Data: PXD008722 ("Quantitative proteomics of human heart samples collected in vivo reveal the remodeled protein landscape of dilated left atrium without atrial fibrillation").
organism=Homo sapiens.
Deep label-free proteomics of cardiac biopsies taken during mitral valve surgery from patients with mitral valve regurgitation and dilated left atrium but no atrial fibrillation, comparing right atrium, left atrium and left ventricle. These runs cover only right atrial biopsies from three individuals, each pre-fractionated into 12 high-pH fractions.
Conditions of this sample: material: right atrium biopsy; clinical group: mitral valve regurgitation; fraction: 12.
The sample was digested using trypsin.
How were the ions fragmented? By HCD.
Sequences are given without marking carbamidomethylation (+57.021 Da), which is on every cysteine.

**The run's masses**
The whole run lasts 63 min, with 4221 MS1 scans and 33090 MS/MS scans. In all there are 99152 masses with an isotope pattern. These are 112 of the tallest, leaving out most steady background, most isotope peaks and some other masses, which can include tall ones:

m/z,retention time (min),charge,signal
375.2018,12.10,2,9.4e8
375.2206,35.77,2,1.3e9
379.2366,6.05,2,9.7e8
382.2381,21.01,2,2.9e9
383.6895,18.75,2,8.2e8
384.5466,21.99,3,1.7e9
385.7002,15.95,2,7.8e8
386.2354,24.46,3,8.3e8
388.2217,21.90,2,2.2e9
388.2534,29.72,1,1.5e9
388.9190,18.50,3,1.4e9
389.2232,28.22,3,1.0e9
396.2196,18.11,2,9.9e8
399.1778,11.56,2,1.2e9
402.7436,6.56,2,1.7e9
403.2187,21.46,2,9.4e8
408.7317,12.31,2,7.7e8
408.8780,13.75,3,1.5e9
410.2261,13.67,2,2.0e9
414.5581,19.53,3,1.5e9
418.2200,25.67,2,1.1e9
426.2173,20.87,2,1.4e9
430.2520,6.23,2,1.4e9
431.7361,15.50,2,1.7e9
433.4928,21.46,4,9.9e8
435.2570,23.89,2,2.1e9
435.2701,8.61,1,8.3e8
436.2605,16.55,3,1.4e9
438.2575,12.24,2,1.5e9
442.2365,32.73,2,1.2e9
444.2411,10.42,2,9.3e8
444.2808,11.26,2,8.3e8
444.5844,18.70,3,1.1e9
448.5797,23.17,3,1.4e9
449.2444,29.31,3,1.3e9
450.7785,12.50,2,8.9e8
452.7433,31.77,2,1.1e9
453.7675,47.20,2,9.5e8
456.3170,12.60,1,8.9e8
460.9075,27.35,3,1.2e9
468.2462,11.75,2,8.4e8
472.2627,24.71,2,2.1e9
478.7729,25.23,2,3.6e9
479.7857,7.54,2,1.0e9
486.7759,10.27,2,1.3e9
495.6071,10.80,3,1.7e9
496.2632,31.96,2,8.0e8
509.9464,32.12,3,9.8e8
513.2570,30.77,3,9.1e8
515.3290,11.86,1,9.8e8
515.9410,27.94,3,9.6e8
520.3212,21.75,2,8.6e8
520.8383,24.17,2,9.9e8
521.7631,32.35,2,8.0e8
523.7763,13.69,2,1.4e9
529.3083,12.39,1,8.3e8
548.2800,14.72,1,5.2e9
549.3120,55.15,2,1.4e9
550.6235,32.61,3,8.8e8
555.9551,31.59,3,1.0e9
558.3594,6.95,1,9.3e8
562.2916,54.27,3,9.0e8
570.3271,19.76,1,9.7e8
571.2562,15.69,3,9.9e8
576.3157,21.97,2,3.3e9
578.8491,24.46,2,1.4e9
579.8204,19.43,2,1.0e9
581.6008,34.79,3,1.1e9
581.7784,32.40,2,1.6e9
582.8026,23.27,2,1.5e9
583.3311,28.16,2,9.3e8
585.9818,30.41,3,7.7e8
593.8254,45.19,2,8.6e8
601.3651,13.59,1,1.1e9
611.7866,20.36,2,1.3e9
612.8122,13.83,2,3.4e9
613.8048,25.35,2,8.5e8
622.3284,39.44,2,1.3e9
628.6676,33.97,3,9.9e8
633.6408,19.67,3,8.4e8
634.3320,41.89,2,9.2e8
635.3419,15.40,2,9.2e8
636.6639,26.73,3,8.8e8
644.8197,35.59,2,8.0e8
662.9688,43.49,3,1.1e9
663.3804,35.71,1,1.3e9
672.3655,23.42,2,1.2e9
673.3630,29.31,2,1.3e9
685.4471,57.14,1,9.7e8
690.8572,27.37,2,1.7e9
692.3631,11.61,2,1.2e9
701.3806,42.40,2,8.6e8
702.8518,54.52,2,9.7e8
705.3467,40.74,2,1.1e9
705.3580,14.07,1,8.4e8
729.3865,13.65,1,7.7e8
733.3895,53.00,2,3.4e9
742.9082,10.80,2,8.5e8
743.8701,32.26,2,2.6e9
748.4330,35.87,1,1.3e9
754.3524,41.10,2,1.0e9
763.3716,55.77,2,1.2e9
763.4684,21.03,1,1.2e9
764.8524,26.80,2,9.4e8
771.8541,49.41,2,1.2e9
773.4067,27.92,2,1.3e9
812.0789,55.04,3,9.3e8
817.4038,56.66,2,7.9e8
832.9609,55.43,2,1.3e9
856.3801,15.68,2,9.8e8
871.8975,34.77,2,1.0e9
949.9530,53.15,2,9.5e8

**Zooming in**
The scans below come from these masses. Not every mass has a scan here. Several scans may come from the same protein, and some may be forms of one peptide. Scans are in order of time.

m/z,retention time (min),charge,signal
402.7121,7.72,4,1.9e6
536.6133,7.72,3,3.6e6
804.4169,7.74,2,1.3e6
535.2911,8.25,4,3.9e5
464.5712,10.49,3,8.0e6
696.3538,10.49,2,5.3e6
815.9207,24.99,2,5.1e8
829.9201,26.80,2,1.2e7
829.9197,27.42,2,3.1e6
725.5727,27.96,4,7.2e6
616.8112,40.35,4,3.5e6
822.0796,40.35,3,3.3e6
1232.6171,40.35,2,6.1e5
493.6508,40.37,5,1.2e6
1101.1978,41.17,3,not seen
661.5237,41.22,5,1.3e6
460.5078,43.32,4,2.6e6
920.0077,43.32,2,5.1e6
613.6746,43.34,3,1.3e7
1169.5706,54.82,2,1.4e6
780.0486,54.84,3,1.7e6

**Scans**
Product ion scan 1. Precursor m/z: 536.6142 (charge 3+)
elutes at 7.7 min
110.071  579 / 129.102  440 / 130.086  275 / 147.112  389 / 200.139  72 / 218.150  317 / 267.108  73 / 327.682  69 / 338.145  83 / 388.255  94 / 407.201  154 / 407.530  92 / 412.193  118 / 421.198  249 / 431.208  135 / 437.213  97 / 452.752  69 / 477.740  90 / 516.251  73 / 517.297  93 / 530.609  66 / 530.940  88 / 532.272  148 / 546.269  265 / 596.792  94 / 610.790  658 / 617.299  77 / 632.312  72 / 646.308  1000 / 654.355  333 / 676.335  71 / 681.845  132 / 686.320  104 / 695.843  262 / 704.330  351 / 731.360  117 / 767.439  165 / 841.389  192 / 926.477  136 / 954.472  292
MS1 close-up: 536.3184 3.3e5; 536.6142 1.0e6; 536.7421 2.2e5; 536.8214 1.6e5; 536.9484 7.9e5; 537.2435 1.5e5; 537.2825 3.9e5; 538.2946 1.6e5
Match: RGSNTTSHLHQ[+0.9840]AVAK (prob. 0.99)
Peaks accounted for: H immonium 110.071, y1-18 129.102, y1-17 130.086, y1 147.112, y2-18 200.139, y2 218.150, internal HQ[+0.9840] 267.108, y6(2+) 327.682, internal HQ[+0.9840]A 338.145, y4 388.255, b8-18(2+) 412.193, b8(2+) 421.198, internal HQ[+0.9840]AV 437.213, y8(2+) 452.752, b9(2+) 477.740, b5 516.251, y5 517.297, precursor-18(3+) 530.609, precursor-17(3+) 530.940, b10(2+) 546.269, b11(2+) 610.790, b6 617.299, b12(2+) 646.308, y6 654.355, a7 676.335, b7-18 686.320, b13(2+) 695.843, b7 704.330, b14(2+) 731.360, y7 767.439, b8 841.389, a9 926.477, b9 954.472

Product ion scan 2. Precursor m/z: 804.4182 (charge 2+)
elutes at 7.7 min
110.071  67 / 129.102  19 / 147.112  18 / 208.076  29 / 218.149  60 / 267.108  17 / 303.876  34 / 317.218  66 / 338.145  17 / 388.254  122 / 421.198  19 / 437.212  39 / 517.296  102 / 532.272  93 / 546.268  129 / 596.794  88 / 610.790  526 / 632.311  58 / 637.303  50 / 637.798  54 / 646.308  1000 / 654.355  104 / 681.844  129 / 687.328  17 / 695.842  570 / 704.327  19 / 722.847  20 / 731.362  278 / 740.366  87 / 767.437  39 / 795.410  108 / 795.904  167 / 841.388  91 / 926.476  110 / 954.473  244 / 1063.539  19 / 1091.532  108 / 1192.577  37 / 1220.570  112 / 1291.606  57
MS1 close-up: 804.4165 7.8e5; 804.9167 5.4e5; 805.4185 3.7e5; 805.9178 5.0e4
Same neutral mass as scan 1, at another charge and at about the same time. Recurring here: scan 1's b13(2+), b14(2+), y1, y2, y4, y5, y6 and y7.
Match: RGSNTTSHLHQ[+0.9840]AVAK (prob. 0.99)
Peaks accounted for: H immonium 110.071, y1-18 129.102, y1 147.112, y2 218.149, internal HQ[+0.9840] 267.108, y3 317.218, internal HQ[+0.9840]A 338.145, y4 388.254, b8(2+) 421.198, internal HQ[+0.9840]AV 437.212, y5 517.296, b10(2+) 546.268, b11(2+) 610.790, b12-18(2+) 637.303, b12-17(2+) 637.798, b12(2+) 646.308, y6 654.355, b13-17(2+) 687.328, b13(2+) 695.842, b7 704.327, b14-17(2+) 722.847, b14(2+) 731.362, y7 767.437, precursor-18(2+) 795.410, precursor-17(2+) 795.904, b8 841.388, a9 926.476, b9 954.473, a10 1063.539, b10 1091.532, a11 1192.577, b11 1220.570, b12 1291.606

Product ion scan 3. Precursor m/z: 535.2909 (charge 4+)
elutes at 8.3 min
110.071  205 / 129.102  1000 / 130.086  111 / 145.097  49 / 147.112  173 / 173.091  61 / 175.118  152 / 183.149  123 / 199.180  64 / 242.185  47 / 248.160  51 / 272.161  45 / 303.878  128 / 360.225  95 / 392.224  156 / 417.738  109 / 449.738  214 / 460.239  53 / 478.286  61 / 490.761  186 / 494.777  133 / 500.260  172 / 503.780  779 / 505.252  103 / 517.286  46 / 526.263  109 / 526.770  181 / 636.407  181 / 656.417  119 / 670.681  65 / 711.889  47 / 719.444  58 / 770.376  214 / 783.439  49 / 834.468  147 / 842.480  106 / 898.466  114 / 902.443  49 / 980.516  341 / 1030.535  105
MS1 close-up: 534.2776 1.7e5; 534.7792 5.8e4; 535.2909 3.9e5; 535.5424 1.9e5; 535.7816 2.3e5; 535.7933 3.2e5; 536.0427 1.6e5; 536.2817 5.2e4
Match: KKGHHEAEIKPLAQS[+27.9949]HATK (prob. 0.20) or KKGHHEAELKPLAQS[+27.9949]HATK (prob. 0.20)
These differ only by I and L, which have the same mass.
Fragments explained for the leading candidate: H immonium 110.071, b2(2+) 129.102, y1-17 130.086, internal AT-28 145.097, y1 147.112, internal AT 173.091, internal IK 242.185, y2 248.160, internal KGHH 460.239, y9(2+) 490.761, y18(3+) 670.681, b13-17(2+) 711.889, y7 770.376, y9 980.516, b9 1030.535

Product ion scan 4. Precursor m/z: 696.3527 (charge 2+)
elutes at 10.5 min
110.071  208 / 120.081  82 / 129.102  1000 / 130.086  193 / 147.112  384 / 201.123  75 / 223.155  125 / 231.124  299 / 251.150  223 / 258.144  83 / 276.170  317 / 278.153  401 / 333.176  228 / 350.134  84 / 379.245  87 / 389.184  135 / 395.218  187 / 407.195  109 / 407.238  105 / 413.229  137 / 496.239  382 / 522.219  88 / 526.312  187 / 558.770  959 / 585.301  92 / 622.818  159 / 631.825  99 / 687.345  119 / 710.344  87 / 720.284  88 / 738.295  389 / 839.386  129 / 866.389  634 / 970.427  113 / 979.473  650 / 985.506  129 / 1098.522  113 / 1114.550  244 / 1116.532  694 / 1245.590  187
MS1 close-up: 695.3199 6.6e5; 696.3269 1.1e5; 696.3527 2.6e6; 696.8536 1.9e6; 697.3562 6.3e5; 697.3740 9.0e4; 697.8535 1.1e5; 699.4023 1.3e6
Match: FKHLKSEDEMK (prob. 0.99)
Peaks accounted for: H immonium 110.071, F immonium 120.081, y1-18 129.102, y1-17 130.086, y1 147.112, internal HL-28 223.155, internal HL 251.150, b2 276.170, y2 278.153, internal KHL 379.245, y3-18 389.184, b3-18 395.218, y3 407.195, b3 413.229, y4 522.219, b4 526.312, y9(2+) 558.770, y10(2+) 622.818, precursor-18(2+) 687.345, y6-18 720.284, y6 738.295, y7 866.389, y8 979.473, b8 985.506, y9-18 1098.522, b9 1114.550, y9 1116.532, b10 1245.590

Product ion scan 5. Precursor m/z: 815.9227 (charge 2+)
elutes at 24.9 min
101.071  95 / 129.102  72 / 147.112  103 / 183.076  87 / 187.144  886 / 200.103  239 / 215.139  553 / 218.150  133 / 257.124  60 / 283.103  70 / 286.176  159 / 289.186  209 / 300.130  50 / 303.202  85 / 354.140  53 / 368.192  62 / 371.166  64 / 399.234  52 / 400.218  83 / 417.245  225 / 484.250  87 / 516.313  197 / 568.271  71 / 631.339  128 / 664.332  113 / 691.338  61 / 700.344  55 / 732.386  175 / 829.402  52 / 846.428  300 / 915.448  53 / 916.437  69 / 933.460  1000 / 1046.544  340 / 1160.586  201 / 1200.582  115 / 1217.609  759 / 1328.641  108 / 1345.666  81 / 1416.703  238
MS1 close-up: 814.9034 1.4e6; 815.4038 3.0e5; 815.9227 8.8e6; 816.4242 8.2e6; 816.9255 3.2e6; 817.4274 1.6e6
Match: TIAQGNLSNTDVQAAK (prob. 0.99)
Peaks accounted for: Q immonium 101.071, y1-18 129.102, y1 147.112, a2 187.144, internal AQ 200.103, b2 215.139, y2 218.150, internal AQG 257.124, b3 286.176, y3 289.186, internal QGN 300.130, internal AQGN 371.166, y4-18 399.234, y4-17 400.218, y4 417.245, y5 516.313, b6-17 568.271, y6 631.339, y13-18(2+) 664.332, y14-17(2+) 700.344, y7 732.386, y8-17 829.402, y8 846.428, y9-18 915.448, y9-17 916.437, y9 933.460, y10 1046.544, y11 1160.586, y12-17 1200.582, y12 1217.609, y13-17 1328.641, y13 1345.666, y14 1416.703

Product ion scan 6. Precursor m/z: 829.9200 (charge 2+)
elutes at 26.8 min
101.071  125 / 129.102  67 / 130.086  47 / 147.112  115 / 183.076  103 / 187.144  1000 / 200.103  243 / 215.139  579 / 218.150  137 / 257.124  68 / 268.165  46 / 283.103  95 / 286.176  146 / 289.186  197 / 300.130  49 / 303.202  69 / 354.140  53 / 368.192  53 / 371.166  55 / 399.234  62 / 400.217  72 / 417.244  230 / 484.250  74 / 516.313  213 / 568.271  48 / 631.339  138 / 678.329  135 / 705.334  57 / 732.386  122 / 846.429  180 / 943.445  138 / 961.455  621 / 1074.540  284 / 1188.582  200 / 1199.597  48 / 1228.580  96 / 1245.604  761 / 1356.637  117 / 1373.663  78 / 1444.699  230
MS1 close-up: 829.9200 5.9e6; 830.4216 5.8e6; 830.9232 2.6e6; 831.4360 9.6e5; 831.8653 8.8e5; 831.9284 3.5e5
Relative to scan 5, the neutral mass is about 27.99 Da heavier. Shared peaks include that scan's y1, y2, y3, y4, y5, y6, y7 and y8. Moved by the same mass: that scan's y9 to 961.455, y10 to 1074.540, y11 to 1188.582, y12 to 1245.604, y13 to 1373.663.
Match: TIAQGNLS[+27.9949]NTDVQAAK (prob. 0.90)
Peaks accounted for: Q immonium 101.071, y1-18 129.102, y1-17 130.086, y1 147.112, a2 187.144, internal AQ 200.103, b2 215.139, y2 218.150, internal AQG 257.124, b3-18 268.165, b3 286.176, y3 289.186, internal QGN 300.130, internal AQGN 371.166, y4-18 399.234, y4-17 400.217, y4 417.244, y5 516.313, b6-17 568.271, y6 631.339, y13-18(2+) 678.329, y7 732.386, y8 846.429, y9-18 943.445, y9 961.455, y10 1074.540, y11 1188.582, y12-17 1228.580, y12 1245.604, y13-17 1356.637, y13 1373.663, y14 1444.699

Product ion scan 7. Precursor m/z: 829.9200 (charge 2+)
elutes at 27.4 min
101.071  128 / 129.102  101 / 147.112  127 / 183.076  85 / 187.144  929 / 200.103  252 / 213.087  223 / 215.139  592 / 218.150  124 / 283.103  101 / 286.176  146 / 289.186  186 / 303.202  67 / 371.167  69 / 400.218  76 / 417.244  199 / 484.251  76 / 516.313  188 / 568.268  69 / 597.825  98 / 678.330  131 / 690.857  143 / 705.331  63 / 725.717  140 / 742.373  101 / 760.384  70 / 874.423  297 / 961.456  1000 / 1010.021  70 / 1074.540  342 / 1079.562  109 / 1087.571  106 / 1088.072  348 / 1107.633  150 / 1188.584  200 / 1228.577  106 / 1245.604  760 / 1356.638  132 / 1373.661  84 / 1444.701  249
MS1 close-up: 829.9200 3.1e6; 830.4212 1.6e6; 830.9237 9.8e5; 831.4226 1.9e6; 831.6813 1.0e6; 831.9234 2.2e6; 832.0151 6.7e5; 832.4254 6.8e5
Same precursor as scan 6. A modification may sit on another residue here, which would move the fragments between the two sites. Shared peaks include that scan's y4, y5, y9, y10, y11, y12, y13 and y14.
Match: TIAQGNLSNT[+27.9949]DVQAAK (prob. 0.85)
Peaks accounted for: Q immonium 101.071, y1-18 129.102, y1 147.112, a2 187.144, internal AQ 200.103, b2 215.139, y2 218.150, b3 286.176, y3 289.186, internal AQGN 371.167, y4-17 400.218, y4 417.244, y5 516.313, b6-17 568.268, y13-18(2+) 678.330, y7-18 742.373, y7 760.384, y8 874.423, y9 961.456, y10 1074.540, y11 1188.584, y12-17 1228.577, y12 1245.604, y13-17 1356.638, y13 1373.661, y14 1444.701

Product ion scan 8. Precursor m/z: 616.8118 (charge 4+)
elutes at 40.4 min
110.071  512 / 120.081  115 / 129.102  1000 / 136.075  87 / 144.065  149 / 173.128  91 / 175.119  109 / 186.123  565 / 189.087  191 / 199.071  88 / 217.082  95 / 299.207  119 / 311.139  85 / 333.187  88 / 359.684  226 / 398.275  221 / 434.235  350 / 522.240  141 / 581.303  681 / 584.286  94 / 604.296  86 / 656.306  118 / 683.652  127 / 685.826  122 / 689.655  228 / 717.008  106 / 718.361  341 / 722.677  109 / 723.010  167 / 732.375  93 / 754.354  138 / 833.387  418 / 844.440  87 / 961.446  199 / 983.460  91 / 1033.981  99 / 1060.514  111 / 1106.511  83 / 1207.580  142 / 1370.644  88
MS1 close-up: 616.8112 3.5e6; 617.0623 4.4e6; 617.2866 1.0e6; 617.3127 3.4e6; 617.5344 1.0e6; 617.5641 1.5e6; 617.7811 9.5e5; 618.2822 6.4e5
Match: IGKVTSEELHYFVQN[+0.9840]HFTSAR (prob. 0.95)
Peaks accounted for: H immonium 110.071, F immonium 120.081, Y immonium 136.075, y1 175.119, internal GK 186.123, internal TS 189.087, internal SE-18 199.071, internal SE 217.082, b3 299.207, internal YF 311.139, y3 333.187, y6(2+) 359.684, b4 398.275, y4 434.235, y5 581.303, y10(2+) 604.296, y11(2+) 685.826, y17(3+) 689.655, y6 718.361, y18(3+) 722.677, y18(3+) iso1 723.010, y12(2+) 754.354, y7 833.387, b8 844.440, y8 961.446, y16(2+) 983.460, y17(2+) 1033.981, y9 1060.514, y10 1207.580, y11 1370.644

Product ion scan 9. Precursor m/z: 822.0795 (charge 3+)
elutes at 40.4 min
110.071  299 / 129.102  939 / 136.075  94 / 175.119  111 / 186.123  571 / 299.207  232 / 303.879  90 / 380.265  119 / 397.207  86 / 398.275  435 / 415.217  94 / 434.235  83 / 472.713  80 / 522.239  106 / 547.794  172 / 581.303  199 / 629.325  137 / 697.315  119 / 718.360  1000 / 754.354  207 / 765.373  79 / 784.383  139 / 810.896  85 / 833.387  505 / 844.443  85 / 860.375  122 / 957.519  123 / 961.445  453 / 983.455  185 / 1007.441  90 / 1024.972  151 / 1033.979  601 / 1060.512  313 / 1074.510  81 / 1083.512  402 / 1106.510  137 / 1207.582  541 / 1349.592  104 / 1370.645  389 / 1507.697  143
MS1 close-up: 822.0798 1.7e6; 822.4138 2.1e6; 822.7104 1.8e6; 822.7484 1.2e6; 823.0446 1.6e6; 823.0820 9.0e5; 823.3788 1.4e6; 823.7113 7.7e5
The same neutral mass as scan 8, at another charge and at about the same time. Shared peaks include scan 8's y7, y8, y9, y10, y11, y12(2+), y16(2+) and y17(2+).
Match: IGKVTSEELHYFVQN[+0.9840]HFTSAR (prob. 0.98)
Peaks accounted for: H immonium 110.071, Y immonium 136.075, y1 175.119, internal GK 186.123, b3 299.207, b4-18 380.265, b4 398.275, y4 434.235, y8-17(2+) 472.713, b10(2+) 547.794, y5 581.303, b11(2+) 629.325, y6 718.360, y12(2+) 754.354, y19(3+) 765.373, y20(3+) 784.383, y13(2+) 810.896, y7 833.387, b8 844.443, b9 957.519, y8 961.445, y16(2+) 983.455, y17-18(2+) 1024.972, y17(2+) 1033.979, y9 1060.512, y18-18(2+) 1074.510, y18(2+) 1083.512, y10 1207.582, y11 1370.645, y12 1507.697

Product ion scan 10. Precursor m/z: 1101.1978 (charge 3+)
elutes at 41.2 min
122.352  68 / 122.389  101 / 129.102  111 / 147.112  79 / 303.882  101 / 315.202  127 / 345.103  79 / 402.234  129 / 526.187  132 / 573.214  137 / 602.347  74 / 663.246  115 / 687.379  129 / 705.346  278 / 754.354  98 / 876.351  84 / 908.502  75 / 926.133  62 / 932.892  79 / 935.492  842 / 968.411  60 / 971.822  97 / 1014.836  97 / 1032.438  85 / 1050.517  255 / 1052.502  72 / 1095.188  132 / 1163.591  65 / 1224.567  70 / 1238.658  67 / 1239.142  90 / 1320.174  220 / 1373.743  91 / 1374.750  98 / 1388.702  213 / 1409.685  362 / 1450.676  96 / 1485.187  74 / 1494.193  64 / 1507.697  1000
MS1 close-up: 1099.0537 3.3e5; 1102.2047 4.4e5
Match: SGDEHHYCCIVQHAGLAQPLRVELESPAK (prob. 0.90)
Peaks accounted for: y1-18 129.102, y1 147.112, y3 315.202, y4 402.234, b5 526.187, b6 663.246, b15(2+) 876.351, y17(2+) 908.502, b16(2+) 932.892, b17(2+) 968.411, y26(3+) 1014.836, b18(2+) 1032.438, precursor-18(3+) 1095.188, y23(2+) 1320.174, y24(2+) 1388.702, b25(2+) 1450.676, b26-18(2+) 1485.187, b26(2+) 1494.193

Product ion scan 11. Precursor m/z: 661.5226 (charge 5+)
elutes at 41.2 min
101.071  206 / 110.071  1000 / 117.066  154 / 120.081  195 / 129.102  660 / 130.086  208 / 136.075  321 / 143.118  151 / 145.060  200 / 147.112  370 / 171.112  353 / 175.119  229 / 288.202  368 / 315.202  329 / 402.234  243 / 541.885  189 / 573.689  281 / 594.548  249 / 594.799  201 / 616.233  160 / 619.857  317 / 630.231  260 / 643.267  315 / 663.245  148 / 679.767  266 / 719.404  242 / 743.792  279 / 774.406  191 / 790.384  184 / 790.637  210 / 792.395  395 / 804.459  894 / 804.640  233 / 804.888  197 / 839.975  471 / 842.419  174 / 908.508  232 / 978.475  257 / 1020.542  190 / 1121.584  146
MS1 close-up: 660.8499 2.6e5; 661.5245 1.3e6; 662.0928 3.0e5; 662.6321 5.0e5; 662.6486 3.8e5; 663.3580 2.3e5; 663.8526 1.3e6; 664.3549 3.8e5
Match: SGDEHHYCCIVQHAGLAQPLRVELESPAK isolated at M+2 (prob. 0.90)
Peaks accounted for: Q immonium 101.071, H immonium 110.071, a2 117.066, y1-18 129.102, y1-17 130.086, Y immonium 136.075, internal GL-28 143.118, b2 145.060, y1 147.112, internal GL 171.112, y3 315.202, y4 402.234, b13(3+) 541.885, b9(2+) 573.689, y11(2+) 619.857, b10(2+) 630.231, b6 663.245, b11(2+) 679.767, y13(2+) 719.404, b12(2+) 743.792, y15(2+) 804.459, y16(2+) 839.975, y17(2+) 908.508

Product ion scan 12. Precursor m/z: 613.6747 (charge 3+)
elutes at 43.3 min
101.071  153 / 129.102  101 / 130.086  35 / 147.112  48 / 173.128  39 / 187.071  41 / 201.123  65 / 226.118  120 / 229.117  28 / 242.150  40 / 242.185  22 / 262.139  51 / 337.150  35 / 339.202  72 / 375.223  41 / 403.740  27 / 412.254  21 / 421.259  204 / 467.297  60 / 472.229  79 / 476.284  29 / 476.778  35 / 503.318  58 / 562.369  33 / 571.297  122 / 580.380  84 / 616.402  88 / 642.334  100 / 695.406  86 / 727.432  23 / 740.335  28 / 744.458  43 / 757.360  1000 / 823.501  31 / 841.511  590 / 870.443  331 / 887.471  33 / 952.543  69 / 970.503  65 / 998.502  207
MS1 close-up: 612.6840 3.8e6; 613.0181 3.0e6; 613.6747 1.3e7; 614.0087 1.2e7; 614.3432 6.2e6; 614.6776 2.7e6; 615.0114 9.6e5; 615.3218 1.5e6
Match: RWEVADLQPQLKIDK (prob. 0.99)
Peaks accounted for: Q immonium 101.071, y1-18 129.102, y1-17 130.086, y1 147.112, internal AD 187.071, internal EV-28 201.123, internal QP 226.118, internal EV 229.117, internal LQ 242.150, internal LK 242.185, y2 262.139, internal LQP 339.202, y3 375.223, y7-18(2+) 412.254, y7(2+) 421.259, internal PQLK 467.297, b3 472.229, y8-18(2+) 476.284, y8-17(2+) 476.778, y4 503.318, b4 571.297, internal PQLKI 580.380, y5 616.402, b5 642.334, internal PQLKID 695.406, y6-17 727.432, b6-17 740.335, y6 744.458, b6 757.360, y7-18 823.501, y7 841.511, b7 870.443, y8-17 952.543, a8 970.503, b8 998.502

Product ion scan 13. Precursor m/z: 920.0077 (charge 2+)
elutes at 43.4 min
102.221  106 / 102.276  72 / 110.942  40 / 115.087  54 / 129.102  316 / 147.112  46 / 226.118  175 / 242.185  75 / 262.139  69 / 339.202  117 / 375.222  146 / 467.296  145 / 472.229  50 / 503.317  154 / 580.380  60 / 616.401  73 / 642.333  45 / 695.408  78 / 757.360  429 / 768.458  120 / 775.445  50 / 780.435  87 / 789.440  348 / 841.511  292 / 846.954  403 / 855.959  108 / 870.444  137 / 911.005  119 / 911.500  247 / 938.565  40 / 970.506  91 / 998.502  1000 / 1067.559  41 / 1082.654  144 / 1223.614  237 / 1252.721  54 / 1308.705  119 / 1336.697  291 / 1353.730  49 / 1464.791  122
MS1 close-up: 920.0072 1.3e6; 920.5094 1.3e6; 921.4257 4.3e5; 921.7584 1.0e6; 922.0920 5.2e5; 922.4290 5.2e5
Same neutral mass as scan 12, in a different charge state and at about the same time. Recurring here: scan 12's b7, b8, y1, y2, y3, y4, y5 and y7.
Match: RWEVADLQPQLKIDK (prob. 0.99)
Peaks accounted for: y1-18 129.102, y1 147.112, internal QP 226.118, internal LK 242.185, y2 262.139, internal LQP 339.202, y3 375.222, internal PQLK 467.296, b3 472.229, y4 503.317, internal PQLKI 580.380, y5 616.401, b5 642.333, internal PQLKID 695.408, b6 757.360, b13-18(2+) 780.435, b13(2+) 789.440, y7 841.511, b14(2+) 846.954, b7 870.444, precursor-18(2+) 911.005, precursor-17(2+) 911.500, a8 970.506, b8 998.502, y9 1082.654, b10 1223.614, a11 1308.705, b11 1336.697, b12 1464.791

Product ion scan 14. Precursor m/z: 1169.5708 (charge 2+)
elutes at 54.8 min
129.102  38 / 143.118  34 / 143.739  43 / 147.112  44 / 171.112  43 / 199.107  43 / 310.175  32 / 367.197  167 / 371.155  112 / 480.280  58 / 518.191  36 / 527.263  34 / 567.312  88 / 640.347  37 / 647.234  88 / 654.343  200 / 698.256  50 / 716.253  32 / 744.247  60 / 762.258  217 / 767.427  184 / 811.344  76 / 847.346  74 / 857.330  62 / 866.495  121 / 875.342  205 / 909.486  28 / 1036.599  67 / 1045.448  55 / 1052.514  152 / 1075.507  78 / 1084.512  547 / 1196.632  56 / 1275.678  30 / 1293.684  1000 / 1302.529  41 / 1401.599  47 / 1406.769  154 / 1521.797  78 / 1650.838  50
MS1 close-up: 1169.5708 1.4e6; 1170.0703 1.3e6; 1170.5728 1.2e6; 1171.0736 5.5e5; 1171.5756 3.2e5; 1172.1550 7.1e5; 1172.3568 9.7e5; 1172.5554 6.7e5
Match: AVPTGDM[+15.9949]EDLPCGLVLSSIGYK (prob. 0.99)
Peaks accounted for: y1-18 129.102, a2 143.118, y1 147.112, b2 171.112, internal PT 199.107, y2 310.175, y3 367.197, internal PTGD 371.155, y4 480.280, internal PTGDM[+15.9949] 518.191, internal PCGLV 527.263, y5 567.312, internal PCGLVL 640.347, internal PTGDM[+15.9949]E 647.234, y6 654.343, y7 767.427, y8 866.495, y10 1036.599, b10 1045.448, y20-64(2+) 1052.514, y20-18(2+) 1075.507, y20(2+) 1084.512, y11 1196.632, y12-18 1275.678, y12 1293.684, b12 1302.529, y13 1406.769, y14 1521.797, y15 1650.838

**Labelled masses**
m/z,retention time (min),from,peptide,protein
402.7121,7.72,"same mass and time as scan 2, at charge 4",RGSNTTSHLHQ[+0.9840]AVAK,UQCRC2
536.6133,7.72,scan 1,RGSNTTSHLHQ[+0.9840]AVAK,UQCRC2
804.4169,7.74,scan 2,RGSNTTSHLHQ[+0.9840]AVAK,UQCRC2
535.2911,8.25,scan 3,KKGHHEAEIKPLAQS[+27.9949]HATK (only a guess),"MB, if the peptide is right"
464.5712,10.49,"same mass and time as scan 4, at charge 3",FKHLKSEDEMK,MB
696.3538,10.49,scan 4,FKHLKSEDEMK,MB
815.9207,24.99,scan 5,TIAQGNLSNTDVQAAK,UQCRC2
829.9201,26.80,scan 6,TIAQGNLS[+27.9949]NTDVQAAK,UQCRC2
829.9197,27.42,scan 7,TIAQGNLSNT[+27.9949]DVQAAK,UQCRC2
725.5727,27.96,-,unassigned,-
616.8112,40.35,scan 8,IGKVTSEELHYFVQN[+0.9840]HFTSAR,UQCRC2
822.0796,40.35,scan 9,IGKVTSEELHYFVQN[+0.9840]HFTSAR,UQCRC2
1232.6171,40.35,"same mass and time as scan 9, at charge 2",IGKVTSEELHYFVQN[+0.9840]HFTSAR,UQCRC2
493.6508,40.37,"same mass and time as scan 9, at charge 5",IGKVTSEELHYFVQN[+0.9840]HFTSAR,UQCRC2
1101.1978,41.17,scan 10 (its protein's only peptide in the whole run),SGDEHHYCCIVQHAGLAQPLRVELESPAK,FCGRT (rests on one peptide)
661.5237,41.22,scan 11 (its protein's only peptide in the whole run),SGDEHHYCCIVQHAGLAQPLRVELESPAK isolated at M+2,FCGRT (rests on one peptide)
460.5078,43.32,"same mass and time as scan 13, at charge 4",RWEVADLQPQLKIDK,UQCRC2
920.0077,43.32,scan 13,RWEVADLQPQLKIDK,UQCRC2
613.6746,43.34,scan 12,RWEVADLQPQLKIDK,UQCRC2
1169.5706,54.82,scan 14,AVPTGDM[+15.9949]EDLPCGLVLSSIGYK,FDXR
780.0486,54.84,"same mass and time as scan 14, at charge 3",AVPTGDM[+15.9949]EDLPCGLVLSSIGYK,FDXR

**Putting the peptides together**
- Scans 1, 2, 5, 6, 7, 8, 9, 12 and 13: 4 peptides of Cytochrome b-c1 complex subunit 2, mitochondrial (UQCRC2, P22695). These scans cover residues 148-162, 197-217, 301-315 and 360-375 of its 453 residues.